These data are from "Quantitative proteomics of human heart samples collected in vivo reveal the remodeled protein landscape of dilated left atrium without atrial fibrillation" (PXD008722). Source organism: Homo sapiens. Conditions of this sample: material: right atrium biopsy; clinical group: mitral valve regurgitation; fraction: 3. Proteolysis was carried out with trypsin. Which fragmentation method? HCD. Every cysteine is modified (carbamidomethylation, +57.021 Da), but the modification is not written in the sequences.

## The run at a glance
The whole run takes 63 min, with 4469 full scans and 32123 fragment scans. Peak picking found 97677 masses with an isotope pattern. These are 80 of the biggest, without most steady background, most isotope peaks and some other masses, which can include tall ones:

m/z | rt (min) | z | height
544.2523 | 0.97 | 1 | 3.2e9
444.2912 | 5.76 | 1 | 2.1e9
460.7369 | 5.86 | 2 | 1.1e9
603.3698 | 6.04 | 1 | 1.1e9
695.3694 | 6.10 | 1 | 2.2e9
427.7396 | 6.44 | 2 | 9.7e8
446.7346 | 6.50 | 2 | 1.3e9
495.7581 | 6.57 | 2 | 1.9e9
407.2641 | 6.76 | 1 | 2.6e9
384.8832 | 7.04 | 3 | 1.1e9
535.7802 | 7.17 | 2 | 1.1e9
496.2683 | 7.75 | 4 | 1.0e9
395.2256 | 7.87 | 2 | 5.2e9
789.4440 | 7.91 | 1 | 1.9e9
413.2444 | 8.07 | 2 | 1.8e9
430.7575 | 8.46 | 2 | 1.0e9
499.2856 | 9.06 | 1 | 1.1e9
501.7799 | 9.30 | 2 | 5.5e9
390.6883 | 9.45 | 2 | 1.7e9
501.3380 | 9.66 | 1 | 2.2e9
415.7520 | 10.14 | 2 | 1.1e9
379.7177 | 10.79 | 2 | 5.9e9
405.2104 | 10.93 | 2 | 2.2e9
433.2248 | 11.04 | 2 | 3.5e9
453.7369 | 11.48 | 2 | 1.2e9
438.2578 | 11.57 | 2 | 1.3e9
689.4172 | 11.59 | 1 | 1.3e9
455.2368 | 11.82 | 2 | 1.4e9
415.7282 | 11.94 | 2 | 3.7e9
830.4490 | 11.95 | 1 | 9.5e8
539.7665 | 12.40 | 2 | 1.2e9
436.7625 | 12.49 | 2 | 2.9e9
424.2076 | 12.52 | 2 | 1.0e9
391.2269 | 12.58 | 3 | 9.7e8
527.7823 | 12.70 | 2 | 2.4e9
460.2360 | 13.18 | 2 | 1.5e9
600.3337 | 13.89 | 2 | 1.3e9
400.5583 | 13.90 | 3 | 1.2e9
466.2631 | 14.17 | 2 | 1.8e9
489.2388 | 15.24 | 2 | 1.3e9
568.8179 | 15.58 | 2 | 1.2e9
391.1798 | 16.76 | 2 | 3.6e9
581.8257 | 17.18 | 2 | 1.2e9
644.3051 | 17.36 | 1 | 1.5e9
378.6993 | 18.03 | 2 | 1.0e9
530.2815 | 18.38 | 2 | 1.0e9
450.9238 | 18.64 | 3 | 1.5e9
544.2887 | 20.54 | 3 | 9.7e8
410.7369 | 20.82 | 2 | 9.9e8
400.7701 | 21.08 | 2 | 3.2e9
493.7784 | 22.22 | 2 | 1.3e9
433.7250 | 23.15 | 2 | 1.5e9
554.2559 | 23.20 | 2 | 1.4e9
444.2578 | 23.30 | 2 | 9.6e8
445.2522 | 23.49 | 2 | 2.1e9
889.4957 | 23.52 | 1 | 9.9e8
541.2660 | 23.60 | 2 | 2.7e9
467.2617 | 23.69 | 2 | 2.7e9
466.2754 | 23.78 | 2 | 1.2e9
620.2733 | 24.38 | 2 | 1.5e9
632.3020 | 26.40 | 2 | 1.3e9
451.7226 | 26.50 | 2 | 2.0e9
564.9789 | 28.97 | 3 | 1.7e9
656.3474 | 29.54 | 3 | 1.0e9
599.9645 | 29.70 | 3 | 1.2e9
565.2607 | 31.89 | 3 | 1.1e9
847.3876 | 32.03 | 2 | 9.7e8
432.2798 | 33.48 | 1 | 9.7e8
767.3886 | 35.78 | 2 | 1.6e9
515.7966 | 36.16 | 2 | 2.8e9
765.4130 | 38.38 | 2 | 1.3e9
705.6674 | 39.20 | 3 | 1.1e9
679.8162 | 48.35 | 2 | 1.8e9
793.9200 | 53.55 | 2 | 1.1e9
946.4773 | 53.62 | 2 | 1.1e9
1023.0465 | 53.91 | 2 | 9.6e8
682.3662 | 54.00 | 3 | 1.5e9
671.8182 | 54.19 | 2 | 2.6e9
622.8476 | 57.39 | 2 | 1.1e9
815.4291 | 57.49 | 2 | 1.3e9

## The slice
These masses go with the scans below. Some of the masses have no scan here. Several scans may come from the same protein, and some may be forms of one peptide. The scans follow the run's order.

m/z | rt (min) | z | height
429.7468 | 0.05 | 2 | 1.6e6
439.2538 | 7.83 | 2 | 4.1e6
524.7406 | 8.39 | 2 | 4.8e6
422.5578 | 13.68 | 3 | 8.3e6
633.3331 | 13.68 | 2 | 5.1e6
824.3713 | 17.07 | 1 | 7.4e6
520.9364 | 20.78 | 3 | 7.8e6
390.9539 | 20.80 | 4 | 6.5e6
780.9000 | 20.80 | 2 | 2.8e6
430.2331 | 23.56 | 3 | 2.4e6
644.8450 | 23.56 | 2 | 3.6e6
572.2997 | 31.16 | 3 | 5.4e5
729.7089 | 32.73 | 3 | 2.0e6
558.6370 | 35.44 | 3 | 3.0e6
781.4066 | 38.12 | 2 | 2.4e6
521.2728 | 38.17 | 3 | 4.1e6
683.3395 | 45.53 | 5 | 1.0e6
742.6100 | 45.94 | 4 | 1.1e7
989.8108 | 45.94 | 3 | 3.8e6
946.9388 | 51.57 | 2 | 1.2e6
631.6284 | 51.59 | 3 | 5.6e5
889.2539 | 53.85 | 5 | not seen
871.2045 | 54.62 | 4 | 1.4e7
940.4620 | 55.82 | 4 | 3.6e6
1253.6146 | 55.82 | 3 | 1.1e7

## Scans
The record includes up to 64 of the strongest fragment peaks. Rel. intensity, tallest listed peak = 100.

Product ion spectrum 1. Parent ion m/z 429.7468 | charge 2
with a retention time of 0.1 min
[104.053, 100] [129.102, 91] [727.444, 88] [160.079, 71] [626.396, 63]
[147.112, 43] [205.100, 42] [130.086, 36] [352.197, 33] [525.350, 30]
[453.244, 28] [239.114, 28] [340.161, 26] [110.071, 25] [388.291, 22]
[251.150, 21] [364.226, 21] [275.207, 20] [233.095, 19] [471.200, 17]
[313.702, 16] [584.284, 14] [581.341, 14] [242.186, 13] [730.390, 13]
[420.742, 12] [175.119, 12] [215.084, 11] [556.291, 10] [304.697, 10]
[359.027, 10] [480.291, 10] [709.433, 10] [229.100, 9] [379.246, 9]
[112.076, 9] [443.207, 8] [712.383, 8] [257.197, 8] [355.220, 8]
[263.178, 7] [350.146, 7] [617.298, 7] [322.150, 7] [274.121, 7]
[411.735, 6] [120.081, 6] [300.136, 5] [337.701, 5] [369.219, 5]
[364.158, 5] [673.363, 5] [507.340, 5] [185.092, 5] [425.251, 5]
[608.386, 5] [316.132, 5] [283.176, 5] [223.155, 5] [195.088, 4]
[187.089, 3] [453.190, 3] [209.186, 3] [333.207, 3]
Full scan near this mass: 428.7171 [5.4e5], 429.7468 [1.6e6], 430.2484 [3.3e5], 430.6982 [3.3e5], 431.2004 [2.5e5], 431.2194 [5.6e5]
Call: MTTHLKK
Match confidence: confident, 99%
Alternatives: none
Fragment ions: immonium M = 104.053 | y1-H2O = 129.102 | y6 = 727.444 | y5 = 626.396 | y1 = 147.112 | a2 = 205.100 | y1-NH3 = 130.086 | internal THL = 352.197 | y4 = 525.350 | internal TTHL = 453.244 | internal TH = 239.114 | internal TTH = 340.161 | immonium H = 110.071 | y3 = 388.291 | internal HL = 251.150 | y6++ = 364.226 | y2 = 275.207 | b2 = 233.095 | b4 = 471.200 | y5++ = 313.702 | b5 = 584.284 | internal LK = 242.186 | parent-H2O++ = 420.742 | b2-H2O = 215.084 | a5 = 556.291 | y5-H2O++ = 304.697 | internal THLK = 480.291 | y6-H2O = 709.433 | internal HLK = 379.246 | a4 = 443.207 | b6 = 712.383 | y2-H2O = 257.197 | y6-H2O++ = 355.220 | y4++ = 263.178 | internal TTH-H2O = 322.150 | y4-H2O = 507.340 | y5-H2O = 608.386 | b3-H2O = 316.132 | internal HL-CO = 223.155 | b4-H2O = 453.190

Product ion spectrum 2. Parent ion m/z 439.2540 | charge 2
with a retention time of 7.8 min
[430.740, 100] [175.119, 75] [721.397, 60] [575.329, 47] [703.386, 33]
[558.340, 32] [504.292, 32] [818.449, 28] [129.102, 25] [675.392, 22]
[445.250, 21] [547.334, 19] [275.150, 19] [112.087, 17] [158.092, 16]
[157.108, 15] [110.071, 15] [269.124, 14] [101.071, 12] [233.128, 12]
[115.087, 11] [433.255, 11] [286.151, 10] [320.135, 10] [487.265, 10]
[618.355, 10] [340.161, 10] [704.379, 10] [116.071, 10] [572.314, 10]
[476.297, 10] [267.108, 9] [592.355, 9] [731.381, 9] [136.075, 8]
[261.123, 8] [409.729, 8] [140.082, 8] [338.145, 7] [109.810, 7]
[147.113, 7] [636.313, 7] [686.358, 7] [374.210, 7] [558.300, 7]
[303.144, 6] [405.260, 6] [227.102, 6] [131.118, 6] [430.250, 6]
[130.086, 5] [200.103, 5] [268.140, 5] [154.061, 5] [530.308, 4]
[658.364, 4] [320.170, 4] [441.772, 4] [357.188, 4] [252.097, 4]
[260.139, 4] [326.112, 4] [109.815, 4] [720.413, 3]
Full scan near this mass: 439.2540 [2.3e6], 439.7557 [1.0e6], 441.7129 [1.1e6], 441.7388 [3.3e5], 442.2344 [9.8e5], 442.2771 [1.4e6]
Call: RYLAAQR
Match confidence: confident, 99%
Alternatives: none
Fragment ions: parent-NH3++ = 430.740 | y1 = 175.119 | y6 = 721.397 | b5 = 575.329 | b6 = 703.386 | y5 = 558.340 | b4 = 504.292 | a6 = 675.392 | y4 = 445.250 | a5 = 547.334 | immonium R-NH3 = 112.087 | y1-NH3 = 158.092 | y1-H2O = 157.108 | immonium Q = 101.071 | b3 = 433.255 | y2-NH3 = 286.151 | b4-NH3 = 487.265 | a4 = 476.297 | immonium Y = 136.075 | b6-NH3 = 686.358 | y3 = 374.210 | b5-NH3 = 558.300 | b2-NH3 = 303.144 | a3 = 405.260 | parent-H2O++ = 430.250 | internal AQ = 200.103 | b2 = 320.170 | y3-NH3 = 357.188

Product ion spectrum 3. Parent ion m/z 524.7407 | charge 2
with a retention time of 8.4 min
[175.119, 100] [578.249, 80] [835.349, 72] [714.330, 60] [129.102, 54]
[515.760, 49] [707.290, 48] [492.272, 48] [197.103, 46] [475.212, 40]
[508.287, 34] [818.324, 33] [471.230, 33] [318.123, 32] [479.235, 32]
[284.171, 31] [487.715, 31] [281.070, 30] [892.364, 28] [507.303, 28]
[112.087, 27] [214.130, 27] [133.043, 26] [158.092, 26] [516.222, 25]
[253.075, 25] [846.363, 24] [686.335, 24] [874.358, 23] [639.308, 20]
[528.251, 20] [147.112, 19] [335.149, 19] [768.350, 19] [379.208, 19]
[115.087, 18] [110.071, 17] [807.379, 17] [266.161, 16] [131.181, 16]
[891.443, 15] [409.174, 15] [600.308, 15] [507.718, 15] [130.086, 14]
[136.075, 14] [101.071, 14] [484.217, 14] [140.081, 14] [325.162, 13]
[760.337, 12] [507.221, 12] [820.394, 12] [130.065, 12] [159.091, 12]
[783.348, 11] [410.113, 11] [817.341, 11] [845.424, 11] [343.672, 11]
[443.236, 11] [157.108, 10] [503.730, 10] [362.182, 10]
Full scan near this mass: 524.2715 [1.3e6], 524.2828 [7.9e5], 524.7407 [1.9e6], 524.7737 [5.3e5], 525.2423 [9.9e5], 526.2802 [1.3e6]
Call: GRQEGWCR
Match confidence: confident, 99%
Alternatives: none
Fragment ions: y1 = 175.119 | y4 = 578.249 | y6 = 835.349 | b6 = 714.330 | y5 = 707.290 | b2-NH3 = 197.103 | y6-NH3 = 818.324 | b4 = 471.230 | y2-NH3 = 318.123 | y7-NH3++ = 487.715 | immonium R-NH3 = 112.087 | b2 = 214.130 | immonium C(cam) = 133.043 | y1-NH3 = 158.092 | parent-NH3++ = 516.222 | a7 = 846.363 | a6 = 686.335 | b7 = 874.358 | b5 = 528.251 | y2 = 335.149 | y6-H2O++ = 409.174 | immonium Q = 101.071 | b3-NH3 = 325.162 | immonium W = 159.091 | y6-H2O = 817.341 | a4 = 443.236 | y1-H2O = 157.108

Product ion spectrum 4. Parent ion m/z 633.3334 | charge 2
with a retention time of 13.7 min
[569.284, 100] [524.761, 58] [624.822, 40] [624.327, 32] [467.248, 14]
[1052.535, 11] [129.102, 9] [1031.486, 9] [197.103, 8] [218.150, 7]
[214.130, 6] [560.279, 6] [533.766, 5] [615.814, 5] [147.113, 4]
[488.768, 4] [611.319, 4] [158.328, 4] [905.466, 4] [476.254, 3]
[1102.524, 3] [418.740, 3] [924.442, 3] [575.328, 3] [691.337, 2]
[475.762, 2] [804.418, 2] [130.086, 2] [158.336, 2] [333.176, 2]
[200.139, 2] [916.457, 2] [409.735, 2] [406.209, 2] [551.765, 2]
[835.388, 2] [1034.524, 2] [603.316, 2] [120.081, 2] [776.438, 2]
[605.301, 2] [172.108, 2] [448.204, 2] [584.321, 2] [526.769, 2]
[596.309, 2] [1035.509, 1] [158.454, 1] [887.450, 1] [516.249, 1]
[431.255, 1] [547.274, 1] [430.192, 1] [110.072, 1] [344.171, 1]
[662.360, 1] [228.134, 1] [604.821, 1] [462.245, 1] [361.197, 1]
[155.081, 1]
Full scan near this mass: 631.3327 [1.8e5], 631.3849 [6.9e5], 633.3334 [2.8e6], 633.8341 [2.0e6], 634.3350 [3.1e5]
Call: GRFTISRDN[Deamidated]AK
Match confidence: confident, 99%
Alternatives: none
Fragment ions: b9++ = 524.761 | parent-NH3++ = 624.822 | parent-H2O++ = 624.327 | b8++ = 467.248 | y9 = 1052.535 | y1-H2O = 129.102 | b9-NH3 = 1031.486 | b2-NH3 = 197.103 | y2 = 218.150 | b2 = 214.130 | b10++ = 560.279 | y1 = 147.113 | y8 = 905.466 | b10-NH3 = 1102.524 | b5 = 575.328 | y6 = 691.337 | y7 = 804.418 | y1-NH3 = 130.086 | y3 = 333.176 | y2-H2O = 200.139 | b8-NH3 = 916.457 | b7++ = 409.735 | b10-NH3++ = 551.765 | y9-H2O = 1034.524 | immonium F = 120.081 | y4 = 448.204 | y9++ = 526.769 | y10-NH3++ = 596.309 | y9-NH3 = 1035.509 | y8-H2O = 887.450 | b9-NH3++ = 516.249 | y4-H2O = 430.192 | b3-NH3 = 344.171 | b6 = 662.360 | y10++ = 604.821 | b4 = 462.245 | b3 = 361.197

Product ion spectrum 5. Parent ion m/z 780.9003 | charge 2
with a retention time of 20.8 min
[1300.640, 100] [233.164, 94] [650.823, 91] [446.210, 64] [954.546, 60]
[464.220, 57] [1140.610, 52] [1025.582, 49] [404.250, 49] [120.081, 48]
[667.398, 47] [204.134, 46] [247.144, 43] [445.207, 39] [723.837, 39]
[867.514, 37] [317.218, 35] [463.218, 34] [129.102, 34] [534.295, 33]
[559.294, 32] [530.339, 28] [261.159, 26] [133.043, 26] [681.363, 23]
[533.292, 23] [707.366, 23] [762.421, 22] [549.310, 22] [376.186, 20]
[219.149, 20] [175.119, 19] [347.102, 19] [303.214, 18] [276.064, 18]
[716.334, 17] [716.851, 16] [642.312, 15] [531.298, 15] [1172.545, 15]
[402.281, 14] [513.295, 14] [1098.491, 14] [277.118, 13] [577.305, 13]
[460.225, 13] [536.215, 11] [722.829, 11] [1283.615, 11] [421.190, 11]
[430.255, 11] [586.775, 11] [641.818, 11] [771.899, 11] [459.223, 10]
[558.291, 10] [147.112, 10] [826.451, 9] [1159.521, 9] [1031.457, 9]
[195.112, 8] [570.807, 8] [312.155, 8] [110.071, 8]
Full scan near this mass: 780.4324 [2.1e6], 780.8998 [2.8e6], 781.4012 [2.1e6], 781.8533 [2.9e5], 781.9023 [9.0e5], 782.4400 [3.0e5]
Call: FICDASSLHQVRK
Match confidence: confident, 99%
Alternatives: none
Fragment ions: y11 = 1300.640 | a2 = 233.164 | y11++ = 650.823 | y8 = 954.546 | y10 = 1140.610 | y9 = 1025.582 | immonium F = 120.081 | y5 = 667.398 | y7 = 867.514 | y1-H2O = 129.102 | y4 = 530.339 | b2 = 261.159 | immonium C(cam) = 133.043 | y12++ = 707.366 | internal CDA = 347.102 | y2 = 303.214 | internal CD = 276.064 | y11-NH3++ = 642.312 | y3 = 402.281 | y9++ = 513.295 | b4 = 536.215 | y11-NH3 = 1283.615 | b3 = 421.190 | y11-H2O++ = 641.818 | parent-H2O++ = 771.899 | y1 = 147.112 | b10 = 1159.521 | b9 = 1031.457 | y10++ = 570.807 | immonium H = 110.071

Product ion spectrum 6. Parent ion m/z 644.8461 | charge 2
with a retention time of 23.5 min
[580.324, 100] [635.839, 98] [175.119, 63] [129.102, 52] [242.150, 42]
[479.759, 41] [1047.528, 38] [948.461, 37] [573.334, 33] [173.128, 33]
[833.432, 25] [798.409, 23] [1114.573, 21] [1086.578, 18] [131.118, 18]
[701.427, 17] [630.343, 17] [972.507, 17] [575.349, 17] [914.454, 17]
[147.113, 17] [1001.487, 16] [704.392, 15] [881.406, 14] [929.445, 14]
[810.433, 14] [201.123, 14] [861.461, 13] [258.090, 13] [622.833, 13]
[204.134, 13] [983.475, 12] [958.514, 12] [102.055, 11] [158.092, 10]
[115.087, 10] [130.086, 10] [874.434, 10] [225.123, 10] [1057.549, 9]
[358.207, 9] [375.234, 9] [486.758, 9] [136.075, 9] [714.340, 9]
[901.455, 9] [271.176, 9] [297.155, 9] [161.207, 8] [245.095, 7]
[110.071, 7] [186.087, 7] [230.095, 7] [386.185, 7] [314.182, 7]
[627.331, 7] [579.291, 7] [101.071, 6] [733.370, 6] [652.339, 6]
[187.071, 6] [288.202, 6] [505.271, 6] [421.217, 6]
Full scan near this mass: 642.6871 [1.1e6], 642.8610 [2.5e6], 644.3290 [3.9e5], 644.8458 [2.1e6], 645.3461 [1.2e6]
Call: EGIREETVSLR
Match confidence: confident, 99%
Alternatives: none
Fragment ions: y10++ = 580.324 | parent-H2O++ = 635.839 | y1 = 175.119 | internal TV-CO = 173.128 | y7 = 833.432 | b10 = 1114.573 | a10 = 1086.578 | y8-NH3 = 972.507 | y5 = 575.349 | b8 = 914.454 | b9 = 1001.487 | y6 = 704.392 | internal TV = 201.123 | b9-H2O = 983.475 | a1 = 102.055 | y1-NH3 = 158.092 | y3-NH3 = 358.207 | y3 = 375.234 | y8-NH3++ = 486.758 | b6 = 714.340 | y2-NH3 = 271.176 | b2 = 187.071 | y2 = 288.202

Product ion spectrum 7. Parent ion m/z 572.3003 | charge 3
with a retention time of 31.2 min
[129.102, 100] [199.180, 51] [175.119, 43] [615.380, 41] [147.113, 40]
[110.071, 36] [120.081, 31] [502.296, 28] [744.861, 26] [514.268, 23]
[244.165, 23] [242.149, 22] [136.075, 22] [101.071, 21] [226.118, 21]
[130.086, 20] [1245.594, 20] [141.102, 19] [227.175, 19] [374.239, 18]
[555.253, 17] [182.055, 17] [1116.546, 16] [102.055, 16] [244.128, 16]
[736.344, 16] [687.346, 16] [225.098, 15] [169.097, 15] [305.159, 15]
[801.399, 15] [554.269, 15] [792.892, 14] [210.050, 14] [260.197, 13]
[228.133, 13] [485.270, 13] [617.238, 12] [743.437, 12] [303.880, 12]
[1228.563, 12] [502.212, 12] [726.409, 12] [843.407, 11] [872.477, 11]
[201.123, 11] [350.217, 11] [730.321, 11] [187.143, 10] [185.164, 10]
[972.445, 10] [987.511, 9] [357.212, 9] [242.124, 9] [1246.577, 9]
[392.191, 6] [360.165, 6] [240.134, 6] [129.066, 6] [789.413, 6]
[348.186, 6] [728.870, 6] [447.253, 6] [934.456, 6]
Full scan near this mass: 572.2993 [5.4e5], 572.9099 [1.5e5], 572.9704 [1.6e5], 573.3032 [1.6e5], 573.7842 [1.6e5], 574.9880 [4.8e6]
Call: ILDKEEDEQLQNLK
Match confidence: confident, 99%
Alternatives: none
Fragment ions: y1-H2O = 129.102 | a2 = 199.180 | y5 = 615.380 | y1 = 147.113 | y4 = 502.296 | y12++ = 744.861 | internal QL = 242.149 | immonium Q = 101.071 | y1-NH3 = 130.086 | y10 = 1245.594 | b2 = 227.175 | y3 = 374.239 | y9 = 1116.546 | immonium E = 102.055 | internal DK = 244.128 | y12-NH3++ = 736.344 | y11++ = 687.346 | y13++ = 801.399 | y13-NH3++ = 792.892 | y2 = 260.197 | internal NL = 228.133 | y4-NH3 = 485.270 | y6 = 743.437 | y10-NH3 = 1228.563 | internal DKEE = 502.212 | y6-NH3 = 726.409 | b7 = 843.407 | y7 = 872.477 | b8 = 972.445 | y8 = 987.511 | y3-NH3 = 357.212

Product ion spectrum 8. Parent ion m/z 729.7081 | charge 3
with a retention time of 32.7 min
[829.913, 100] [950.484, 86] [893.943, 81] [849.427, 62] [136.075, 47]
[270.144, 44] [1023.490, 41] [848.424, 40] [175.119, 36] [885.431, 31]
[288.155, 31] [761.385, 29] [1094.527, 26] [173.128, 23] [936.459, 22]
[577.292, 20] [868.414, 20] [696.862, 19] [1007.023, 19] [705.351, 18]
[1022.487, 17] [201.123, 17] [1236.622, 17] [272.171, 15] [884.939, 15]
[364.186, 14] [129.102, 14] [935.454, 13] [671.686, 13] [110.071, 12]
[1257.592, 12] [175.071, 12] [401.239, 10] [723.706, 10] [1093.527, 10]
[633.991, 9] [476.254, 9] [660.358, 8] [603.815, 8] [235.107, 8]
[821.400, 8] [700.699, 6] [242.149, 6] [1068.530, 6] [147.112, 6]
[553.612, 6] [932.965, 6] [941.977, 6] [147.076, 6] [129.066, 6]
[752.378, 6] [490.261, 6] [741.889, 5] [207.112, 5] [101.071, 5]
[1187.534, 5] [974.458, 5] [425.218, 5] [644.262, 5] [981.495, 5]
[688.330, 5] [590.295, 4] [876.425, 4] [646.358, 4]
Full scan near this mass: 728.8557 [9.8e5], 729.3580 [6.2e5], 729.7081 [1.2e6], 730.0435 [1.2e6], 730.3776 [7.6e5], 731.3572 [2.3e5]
Call: SSILQHERPASLYQSSIDR
Match confidence: confident, 99%
Alternatives: none
Fragment ions: y14++ = 829.913 | y16++ = 950.484 | y15++ = 893.943 | b15++ = 849.427 | immonium Y = 136.075 | b3-H2O = 270.144 | y1 = 175.119 | y15-NH3++ = 885.431 | b3 = 288.155 | y13++ = 761.385 | internal SI-CO = 173.128 | y5 = 577.292 | y7 = 868.414 | y12++ = 696.862 | y6 = 705.351 | internal SI = 201.123 | y11 = 1236.622 | y15-H2O++ = 884.939 | internal SLY = 364.186 | y17+++ = 671.686 | immonium H = 110.071 | b2 = 175.071 | b4 = 401.239 | parent-H2O+++ = 723.706 | y16+++ = 633.991 | b8++ = 476.254 | b12++ = 660.358 | b11++ = 603.815 | y14-NH3++ = 821.400 | y18+++ = 700.699 | internal LQ = 242.149 | y9 = 1068.530 | y16-NH3++ = 941.977 | a2 = 147.076 | y13-H2O++ = 752.378 | y4 = 490.261 | b13++ = 741.889 | immonium Q = 101.071 | y8 = 981.495 | y6-NH3 = 688.330

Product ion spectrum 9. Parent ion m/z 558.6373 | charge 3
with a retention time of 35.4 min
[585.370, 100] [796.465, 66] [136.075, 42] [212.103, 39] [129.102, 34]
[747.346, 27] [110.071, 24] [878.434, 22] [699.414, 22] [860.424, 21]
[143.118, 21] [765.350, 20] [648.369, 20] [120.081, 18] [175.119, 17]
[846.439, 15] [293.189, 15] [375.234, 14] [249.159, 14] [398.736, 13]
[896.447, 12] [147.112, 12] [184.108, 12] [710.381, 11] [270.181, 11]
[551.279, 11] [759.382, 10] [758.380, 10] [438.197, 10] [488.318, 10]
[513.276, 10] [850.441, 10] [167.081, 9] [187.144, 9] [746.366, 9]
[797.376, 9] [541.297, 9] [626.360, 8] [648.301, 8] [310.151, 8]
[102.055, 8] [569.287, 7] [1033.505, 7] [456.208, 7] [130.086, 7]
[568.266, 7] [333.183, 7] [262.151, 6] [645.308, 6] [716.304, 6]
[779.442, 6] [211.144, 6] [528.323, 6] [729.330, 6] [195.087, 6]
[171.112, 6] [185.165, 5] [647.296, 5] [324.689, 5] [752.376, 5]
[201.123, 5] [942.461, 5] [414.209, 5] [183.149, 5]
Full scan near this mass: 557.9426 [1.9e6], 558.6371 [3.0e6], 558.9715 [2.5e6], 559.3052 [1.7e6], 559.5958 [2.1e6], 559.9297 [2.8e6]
Call: ATHPPSSSLPNPLLSR
Match confidence: confident, 99%
Alternatives: none
Fragment ions: y5 = 585.370 | y7 = 796.465 | internal PN = 212.103 | b8-H2O = 747.346 | immonium H = 110.071 | b9 = 878.434 | y6 = 699.414 | b9-H2O = 860.424 | b8 = 765.350 | y1 = 175.119 | y5++ = 293.189 | y3 = 375.234 | y7++ = 398.736 | internal PN-CO = 184.108 | y4 = 488.318 | a9 = 850.441 | b3 = 310.151 | internal PPSSSL = 569.287 | internal PPSSS = 456.208 | y2 = 262.151 | y7-NH3 = 779.442 | internal LP = 211.144 | internal SL = 201.123 | internal LP-CO = 183.149

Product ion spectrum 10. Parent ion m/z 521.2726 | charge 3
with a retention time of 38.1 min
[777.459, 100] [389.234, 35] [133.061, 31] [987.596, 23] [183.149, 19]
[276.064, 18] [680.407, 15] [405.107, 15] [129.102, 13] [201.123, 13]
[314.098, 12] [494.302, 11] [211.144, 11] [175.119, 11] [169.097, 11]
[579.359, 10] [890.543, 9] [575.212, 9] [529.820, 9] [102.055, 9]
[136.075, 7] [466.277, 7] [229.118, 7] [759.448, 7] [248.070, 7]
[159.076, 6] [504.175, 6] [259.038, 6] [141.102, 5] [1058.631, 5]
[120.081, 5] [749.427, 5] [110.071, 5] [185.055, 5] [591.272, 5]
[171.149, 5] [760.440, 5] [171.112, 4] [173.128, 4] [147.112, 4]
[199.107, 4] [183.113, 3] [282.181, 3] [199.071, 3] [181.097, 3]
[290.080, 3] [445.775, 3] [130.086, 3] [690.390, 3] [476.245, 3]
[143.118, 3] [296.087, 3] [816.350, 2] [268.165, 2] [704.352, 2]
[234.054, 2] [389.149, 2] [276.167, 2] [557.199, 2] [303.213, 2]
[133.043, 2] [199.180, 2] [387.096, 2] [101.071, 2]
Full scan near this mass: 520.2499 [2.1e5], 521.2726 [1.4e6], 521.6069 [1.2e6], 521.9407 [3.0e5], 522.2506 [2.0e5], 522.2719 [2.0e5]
Call: DCEVAPLPTIYKR
Match confidence: confident, 99%
Alternatives: none
Fragment ions: y6 = 777.459 | y6++ = 389.234 | y8 = 987.596 | internal PL-CO = 183.149 | b2 = 276.064 | y5 = 680.407 | b3 = 405.107 | internal EV-CO = 201.123 | y8++ = 494.302 | internal PL = 211.144 | y1 = 175.119 | internal AP = 169.097 | y4 = 579.359 | y7 = 890.543 | b5 = 575.212 | y9++ = 529.820 | immonium E = 102.055 | immonium Y = 136.075 | y3 = 466.277 | internal EV = 229.118 | y6-H2O = 759.448 | a2 = 248.070 | b4 = 504.175 | internal AP-CO = 141.102 | y9 = 1058.631 | y6-NH3 = 760.440 | internal VA = 171.112 | internal PT = 199.107 | internal APL = 282.181 | internal PT-H2O = 181.097 | internal CE = 290.080 | y7++ = 445.775 | internal VA-CO = 143.118 | internal VAP = 268.165 | internal CEV = 389.149 | b5-H2O = 557.199 | y2 = 303.213 | immonium C(cam) = 133.043 | b3-H2O = 387.096

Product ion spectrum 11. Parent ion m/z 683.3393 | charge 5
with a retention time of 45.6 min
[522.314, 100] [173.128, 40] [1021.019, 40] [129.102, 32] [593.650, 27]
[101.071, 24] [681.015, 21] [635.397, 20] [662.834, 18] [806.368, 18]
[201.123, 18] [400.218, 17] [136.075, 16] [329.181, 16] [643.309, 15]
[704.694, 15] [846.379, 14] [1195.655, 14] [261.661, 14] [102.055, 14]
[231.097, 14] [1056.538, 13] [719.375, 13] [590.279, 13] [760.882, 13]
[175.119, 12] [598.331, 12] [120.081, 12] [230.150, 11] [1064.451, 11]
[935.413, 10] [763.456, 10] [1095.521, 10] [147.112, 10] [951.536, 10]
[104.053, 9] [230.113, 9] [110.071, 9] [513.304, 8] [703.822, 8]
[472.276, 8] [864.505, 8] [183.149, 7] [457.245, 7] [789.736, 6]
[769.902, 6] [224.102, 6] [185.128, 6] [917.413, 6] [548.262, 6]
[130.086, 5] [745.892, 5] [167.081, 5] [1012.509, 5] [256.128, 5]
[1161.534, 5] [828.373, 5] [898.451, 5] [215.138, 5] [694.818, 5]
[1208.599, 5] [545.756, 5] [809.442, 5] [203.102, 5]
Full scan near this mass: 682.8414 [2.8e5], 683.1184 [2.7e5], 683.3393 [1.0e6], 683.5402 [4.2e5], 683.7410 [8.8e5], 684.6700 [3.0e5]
Call: SLQALTEMDGPSAAPSQTHHSAPFSTQIPLHR
Match confidence: fairly confident, 90%
Alternatives: none
Fragment ions: y4 = 522.314 | a2 = 173.128 | y18++ = 1021.019 | immonium Q = 101.071 | y18+++ = 681.015 | y5 = 635.397 | b2 = 201.123 | b4 = 400.218 | b3 = 329.181 | y19+++ = 704.694 | y10 = 1195.655 | y4++ = 261.661 | immonium E = 102.055 | internal TE = 231.097 | y19++ = 1056.538 | y1 = 175.119 | y10++ = 598.331 | immonium F = 120.081 | y6 = 763.456 | y8 = 951.536 | immonium M = 104.053 | internal QT = 230.113 | immonium H = 110.071 | b5 = 513.304 | y7 = 864.505 | y22+++ = 789.736 | internal AL = 185.128 | y13++ = 745.892 | y18-NH3++ = 1012.509 | internal PSA = 256.128 | internal LT = 215.138 | internal TE-CO = 203.102

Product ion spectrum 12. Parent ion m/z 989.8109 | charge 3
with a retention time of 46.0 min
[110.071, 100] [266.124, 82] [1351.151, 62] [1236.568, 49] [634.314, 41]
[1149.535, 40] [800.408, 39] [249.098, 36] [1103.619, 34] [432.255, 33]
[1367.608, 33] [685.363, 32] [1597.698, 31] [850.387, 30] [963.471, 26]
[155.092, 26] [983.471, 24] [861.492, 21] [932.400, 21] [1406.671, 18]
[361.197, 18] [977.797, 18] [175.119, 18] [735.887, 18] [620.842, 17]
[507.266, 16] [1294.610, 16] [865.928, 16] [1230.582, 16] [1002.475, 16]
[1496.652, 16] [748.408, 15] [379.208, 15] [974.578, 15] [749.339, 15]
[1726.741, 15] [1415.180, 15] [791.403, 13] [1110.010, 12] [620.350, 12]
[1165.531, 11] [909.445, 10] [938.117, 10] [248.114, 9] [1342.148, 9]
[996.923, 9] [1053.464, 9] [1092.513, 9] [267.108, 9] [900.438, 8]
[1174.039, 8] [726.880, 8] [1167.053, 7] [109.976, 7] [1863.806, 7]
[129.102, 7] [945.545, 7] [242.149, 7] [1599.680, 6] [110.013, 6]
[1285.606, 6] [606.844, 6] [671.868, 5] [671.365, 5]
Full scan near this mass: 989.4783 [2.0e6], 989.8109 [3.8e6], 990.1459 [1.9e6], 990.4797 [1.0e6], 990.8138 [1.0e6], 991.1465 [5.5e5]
Call: HQLQLQLLEHETEMSGELTDSDKER selected as M+1
Match confidence: confident, 99%
Alternatives: none
Fragment ions: immonium H = 110.071 | b2 = 266.124 | y23++ = 1351.151 | y11 = 1236.568 | y5 = 634.314 | y10 = 1149.535 | b13++ = 800.408 | b2-NH3 = 249.098 | b9 = 1103.619 | y3 = 432.255 | y12 = 1367.608 | b11++ = 685.363 | y14 = 1597.698 | y7 = 850.387 | y8 = 963.471 | parent-H2O+++ = 983.471 | b7 = 861.492 | y16++ = 932.400 | y24-NH3++ = 1406.671 | b3-H2O = 361.197 | y1 = 175.119 | b12++ = 735.887 | b10++ = 620.842 | b4 = 507.266 | y22++ = 1294.610 | b14++ = 865.928 | y21++ = 1230.582 | b17++ = 1002.475 | y13 = 1496.652 | b6 = 748.408 | b3 = 379.208 | b8 = 974.578 | y6 = 749.339 | y15 = 1726.741 | y24++ = 1415.180 | b13-H2O++ = 791.403 | y19++ = 1110.010 | b5 = 620.350 | y20-NH3++ = 1165.531 | b15++ = 909.445 | b2-H2O = 248.114 | y23-H2O++ = 1342.148 | y17++ = 996.923 | y18++ = 1053.464 | y9 = 1092.513 | internal EH = 267.108 | b15-H2O++ = 900.438 | y20++ = 1174.039 | b12-H2O++ = 726.880 | b20++ = 1167.053 | y16 = 1863.806 | internal QL = 242.149 | y22-H2O++ = 1285.606

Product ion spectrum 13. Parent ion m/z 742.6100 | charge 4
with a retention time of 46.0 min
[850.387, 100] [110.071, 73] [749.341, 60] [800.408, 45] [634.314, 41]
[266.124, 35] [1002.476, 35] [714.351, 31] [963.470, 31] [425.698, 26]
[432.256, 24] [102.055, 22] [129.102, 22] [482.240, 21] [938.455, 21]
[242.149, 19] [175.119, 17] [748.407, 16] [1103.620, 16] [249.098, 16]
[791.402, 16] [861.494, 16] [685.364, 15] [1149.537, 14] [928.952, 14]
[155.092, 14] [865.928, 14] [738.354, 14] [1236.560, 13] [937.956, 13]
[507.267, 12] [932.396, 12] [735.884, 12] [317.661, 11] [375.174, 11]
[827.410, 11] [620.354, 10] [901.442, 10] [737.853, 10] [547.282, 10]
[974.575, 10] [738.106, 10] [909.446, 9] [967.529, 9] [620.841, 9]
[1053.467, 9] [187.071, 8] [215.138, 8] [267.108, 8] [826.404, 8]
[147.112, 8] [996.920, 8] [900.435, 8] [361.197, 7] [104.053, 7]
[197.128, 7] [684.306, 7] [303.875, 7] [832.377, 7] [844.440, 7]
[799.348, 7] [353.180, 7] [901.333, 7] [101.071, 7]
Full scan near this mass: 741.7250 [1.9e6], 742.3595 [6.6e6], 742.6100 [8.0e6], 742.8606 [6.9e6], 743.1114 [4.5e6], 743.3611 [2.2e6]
Call: HQLQLQLLEHETEMSGELTDSDKER selected as M+1
Match confidence: confident, 99%
Alternatives: none
Fragment ions: y7 = 850.387 | immonium H = 110.071 | y6 = 749.341 | b13++ = 800.408 | y5 = 634.314 | b2 = 266.124 | b17++ = 1002.476 | y8 = 963.470 | y7++ = 425.698 | y3 = 432.256 | immonium E = 102.055 | y8++ = 482.240 | b16++ 13C = 938.455 | internal QL = 242.149 | y1 = 175.119 | b6 = 748.407 | b9 = 1103.620 | b2-NH3 = 249.098 | b13-H2O++ = 791.402 | b7 = 861.494 | b11++ = 685.364 | y10 = 1149.537 | b16-H2O++ = 928.952 | b14++ = 865.928 | parent-NH3++++ 13C = 738.354 | y11 = 1236.560 | b16++ = 937.956 | b4 = 507.267 | y16++ = 932.396 | b12++ = 735.884 | y5++ = 317.661 | y6++ = 375.174 | b5 = 620.354 | parent-H2O++++ = 737.853 | y4 = 547.282 | b8 = 974.575 | parent-NH3++++ = 738.106 | b15++ = 909.446 | b10++ = 620.841 | y18++ = 1053.467 | internal GE = 187.071 | internal LT = 215.138 | internal EH = 267.108 | y17++ = 996.920 | b15-H2O++ = 900.435 | b3-H2O = 361.197 | immonium M = 104.053 | internal LT-H2O = 197.128 | y12++ = 684.306 | y7-H2O = 832.377 | y14++ = 799.348 | immonium Q = 101.071

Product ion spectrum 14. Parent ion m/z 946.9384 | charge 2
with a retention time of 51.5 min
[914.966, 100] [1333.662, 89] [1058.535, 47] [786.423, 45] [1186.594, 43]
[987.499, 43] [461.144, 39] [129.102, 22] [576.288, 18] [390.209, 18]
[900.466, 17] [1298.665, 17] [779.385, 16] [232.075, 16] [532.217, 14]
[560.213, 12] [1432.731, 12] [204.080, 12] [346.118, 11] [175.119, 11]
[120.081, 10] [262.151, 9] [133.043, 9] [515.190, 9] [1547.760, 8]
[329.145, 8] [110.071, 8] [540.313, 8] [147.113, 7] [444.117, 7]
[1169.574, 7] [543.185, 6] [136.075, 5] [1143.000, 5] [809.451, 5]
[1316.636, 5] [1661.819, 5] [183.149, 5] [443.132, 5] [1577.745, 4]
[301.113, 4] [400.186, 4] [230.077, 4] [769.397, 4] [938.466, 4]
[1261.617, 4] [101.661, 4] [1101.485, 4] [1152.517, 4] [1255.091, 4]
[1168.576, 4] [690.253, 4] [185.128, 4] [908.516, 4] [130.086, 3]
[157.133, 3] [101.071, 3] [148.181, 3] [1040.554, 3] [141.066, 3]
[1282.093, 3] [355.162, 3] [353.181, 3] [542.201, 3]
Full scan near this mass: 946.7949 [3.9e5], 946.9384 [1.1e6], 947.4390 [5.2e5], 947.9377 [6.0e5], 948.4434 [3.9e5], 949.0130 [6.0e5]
Call: CANDVFQASNPLWQSR
Match confidence: confident, 99%
Alternatives: none
Fragment ions: y11 = 1333.662 | y9 = 1058.535 | y6 = 786.423 | y10 = 1186.594 | y8 = 987.499 | b4 = 461.144 | y4 = 576.288 | y3 = 390.209 | y7 = 900.466 | b2 = 232.075 | a5 = 532.217 | b5 = 560.213 | y12 = 1432.731 | a2 = 204.080 | b3 = 346.118 | y1 = 175.119 | immonium F = 120.081 | y2 = 262.151 | a1 = 133.043 | y13 = 1547.760 | internal NDV = 329.145 | b4-NH3 = 444.117 | y10-NH3 = 1169.574 | b5-NH3 = 543.185 | y11-NH3 = 1316.636 | b4-H2O = 443.132 | internal AND = 301.113 | internal ND = 230.077 | y6-NH3 = 769.397 | y10-H2O = 1168.576 | b6-NH3 = 690.253 | immonium Q = 101.071 | b5-H2O = 542.201

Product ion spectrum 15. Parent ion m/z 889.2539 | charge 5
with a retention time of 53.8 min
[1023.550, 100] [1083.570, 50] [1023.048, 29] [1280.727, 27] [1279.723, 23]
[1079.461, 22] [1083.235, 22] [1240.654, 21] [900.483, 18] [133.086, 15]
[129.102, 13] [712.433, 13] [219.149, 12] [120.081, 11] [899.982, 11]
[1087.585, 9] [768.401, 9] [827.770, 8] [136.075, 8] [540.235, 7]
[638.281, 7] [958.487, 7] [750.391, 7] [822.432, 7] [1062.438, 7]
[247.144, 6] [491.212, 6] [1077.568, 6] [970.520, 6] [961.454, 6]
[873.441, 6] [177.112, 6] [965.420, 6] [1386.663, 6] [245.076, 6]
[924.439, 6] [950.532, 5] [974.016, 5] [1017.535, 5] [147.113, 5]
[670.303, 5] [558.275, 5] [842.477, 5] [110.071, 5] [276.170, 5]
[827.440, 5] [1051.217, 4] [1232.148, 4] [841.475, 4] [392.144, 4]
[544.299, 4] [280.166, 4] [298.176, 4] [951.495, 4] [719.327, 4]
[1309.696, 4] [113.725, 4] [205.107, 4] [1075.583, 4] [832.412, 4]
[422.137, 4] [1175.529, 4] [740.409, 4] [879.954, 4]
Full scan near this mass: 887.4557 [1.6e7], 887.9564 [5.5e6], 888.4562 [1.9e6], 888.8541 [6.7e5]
Call: EDSKLDYNNIPTVVFSHPPIGTVGLTEDEAIHKYGIENVK selected as M+3
Match confidence: fairly confident, 90%
Alternatives: none
Fragment ions: y30+++ 13C = 1083.570 | b9 = 1079.461 | y30+++ = 1083.235 | y23++ = 1240.654 | y1-H2O = 129.102 | immonium F = 120.081 | y9 = 1087.585 | y23+++ 13C = 827.770 | immonium Y = 136.075 | b9++ = 540.235 | y17++ = 958.487 | y7 = 822.432 | b9-NH3 = 1062.438 | y15++ = 873.441 | b8 = 965.420 | b2 = 245.076 | y8 = 950.532 | y1 = 147.113 | b6-H2O = 670.303 | immonium H = 110.071 | y23+++ = 827.440 | y23-NH3++ = 1232.148 | y9++ = 544.299 | internal PTV-H2O = 280.166 | internal PTV = 298.176 | b10-NH3 = 1175.529

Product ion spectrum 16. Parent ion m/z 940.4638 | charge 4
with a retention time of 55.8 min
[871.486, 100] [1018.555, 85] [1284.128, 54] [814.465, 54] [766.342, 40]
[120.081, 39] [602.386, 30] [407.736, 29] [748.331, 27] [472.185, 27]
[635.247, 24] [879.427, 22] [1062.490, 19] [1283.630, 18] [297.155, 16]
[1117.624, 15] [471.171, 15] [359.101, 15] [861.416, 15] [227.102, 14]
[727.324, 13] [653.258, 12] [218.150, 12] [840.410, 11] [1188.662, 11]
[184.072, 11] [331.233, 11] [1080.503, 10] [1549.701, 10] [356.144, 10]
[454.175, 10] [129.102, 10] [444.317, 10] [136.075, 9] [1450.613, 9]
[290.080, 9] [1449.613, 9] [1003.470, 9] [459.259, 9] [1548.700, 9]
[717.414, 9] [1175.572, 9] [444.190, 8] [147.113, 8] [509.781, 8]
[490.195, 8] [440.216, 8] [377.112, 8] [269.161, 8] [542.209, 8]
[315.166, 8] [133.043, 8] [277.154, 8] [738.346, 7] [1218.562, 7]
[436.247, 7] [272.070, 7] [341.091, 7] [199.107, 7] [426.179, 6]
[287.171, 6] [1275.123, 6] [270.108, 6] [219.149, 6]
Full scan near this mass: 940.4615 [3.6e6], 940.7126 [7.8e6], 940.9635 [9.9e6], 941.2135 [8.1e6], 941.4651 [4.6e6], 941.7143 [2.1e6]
Call: ECSIYLIGGSIPEEDAGKLYNTCAVFGPDGTLLAK
Match confidence: confident, 99%
Alternatives: none
Fragment ions: y9 = 871.486 | y10 = 1018.555 | y24++ 13C = 1284.128 | y8 = 814.465 | b6 = 766.342 | immonium F = 120.081 | y6 = 602.386 | y8++ = 407.736 | b6-H2O = 748.331 | b4-H2O = 472.185 | b5-H2O = 635.247 | b7 = 879.427 | b10-H2O = 1062.490 | y24++ = 1283.630 | y11 = 1117.624 | internal PEED = 471.171 | b3-H2O = 359.101 | b7-H2O = 861.416 | internal PE = 227.102 | b5 = 653.258 | y2 = 218.150 | y12 = 1188.662 | y3 = 331.233 | b10 = 1080.503 | internal PEE = 356.144 | y1-H2O = 129.102 | y4 = 444.317 | immonium Y = 136.075 | b2 = 290.080 | y7 = 717.414 | b11-H2O = 1175.572 | y1 = 147.113 | y10++ = 509.781 | b4 = 490.195 | b3 = 377.112 | internal PEEDA = 542.209 | internal IGGS = 315.166 | immonium C(cam) = 133.043 | internal IY = 277.154 | a6 = 738.346 | y9++ = 436.247 | b2-H2O = 272.070 | internal PE-CO = 199.107 | y24-NH3++ = 1275.123 | internal GPD = 270.108

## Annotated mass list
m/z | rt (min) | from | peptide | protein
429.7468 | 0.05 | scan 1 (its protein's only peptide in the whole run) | MTTHLKK | SUMO1 (rests on one peptide)
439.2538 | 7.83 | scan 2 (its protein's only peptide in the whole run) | RYLAAQR | PPFIA4 (or a close relative) (rests on one peptide)
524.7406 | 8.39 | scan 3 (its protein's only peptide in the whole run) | GRQEGWCR | RABGGTA (rests on one peptide)
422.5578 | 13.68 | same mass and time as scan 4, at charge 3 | GRFTISRDN[Deamidated]AK | IGHV3-74 (or a close relative)
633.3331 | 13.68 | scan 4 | GRFTISRDN[Deamidated]AK | IGHV3-74 (or a close relative)
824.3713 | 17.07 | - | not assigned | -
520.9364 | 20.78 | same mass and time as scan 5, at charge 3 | FICDASSLHQVRK | TACO1
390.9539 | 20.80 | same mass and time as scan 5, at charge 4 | FICDASSLHQVRK | TACO1
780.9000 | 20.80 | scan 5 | FICDASSLHQVRK | TACO1
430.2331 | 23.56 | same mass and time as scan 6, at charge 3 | EGIREETVSLR | PSMB1
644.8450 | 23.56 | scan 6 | EGIREETVSLR | PSMB1
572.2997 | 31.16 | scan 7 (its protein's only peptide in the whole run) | ILDKEEDEQLQNLK | RASSF3 (rests on one peptide)
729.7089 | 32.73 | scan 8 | SSILQHERPASLYQSSIDR | SORBS2
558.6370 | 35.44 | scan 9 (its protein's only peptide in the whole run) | ATHPPSSSLPNPLLSR | CACNB2 (rests on one peptide)
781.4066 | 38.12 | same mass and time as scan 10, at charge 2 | DCEVAPLPTIYKR | TRIM54
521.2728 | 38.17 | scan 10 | DCEVAPLPTIYKR | TRIM54
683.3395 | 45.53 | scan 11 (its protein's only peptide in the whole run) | SLQALTEMDGPSAAPSQTHHSAPFSTQIPLHR | CNOT4 (or a close relative) (rests on one peptide)
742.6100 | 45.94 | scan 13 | HQLQLQLLEHETEMSGELTDSDKER selected as M+1 | MYZAP
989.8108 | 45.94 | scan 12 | HQLQLQLLEHETEMSGELTDSDKER selected as M+1 | MYZAP
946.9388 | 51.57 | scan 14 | CANDVFQASNPLWQSR | TRIM54
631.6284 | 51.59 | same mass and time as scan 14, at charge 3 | CANDVFQASNPLWQSR | TRIM54
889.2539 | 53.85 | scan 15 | EDSKLDYNNIPTVVFSHPPIGTVGLTEDEAIHKYGIENVK selected as M+3 | GSR
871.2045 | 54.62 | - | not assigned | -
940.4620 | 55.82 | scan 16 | ECSIYLIGGSIPEEDAGKLYNTCAVFGPDGTLLAK | NIT2
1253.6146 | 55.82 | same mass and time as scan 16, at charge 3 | ECSIYLIGGSIPEEDAGKLYNTCAVFGPDGTLLAK | NIT2

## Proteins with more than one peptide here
- Scans 10 and 14: 2 peptides of Tripartite motif-containing protein 54 (TRIM54, Q9BYV2). These scans cover residues 50-65 and 157-169 of its 358 residues.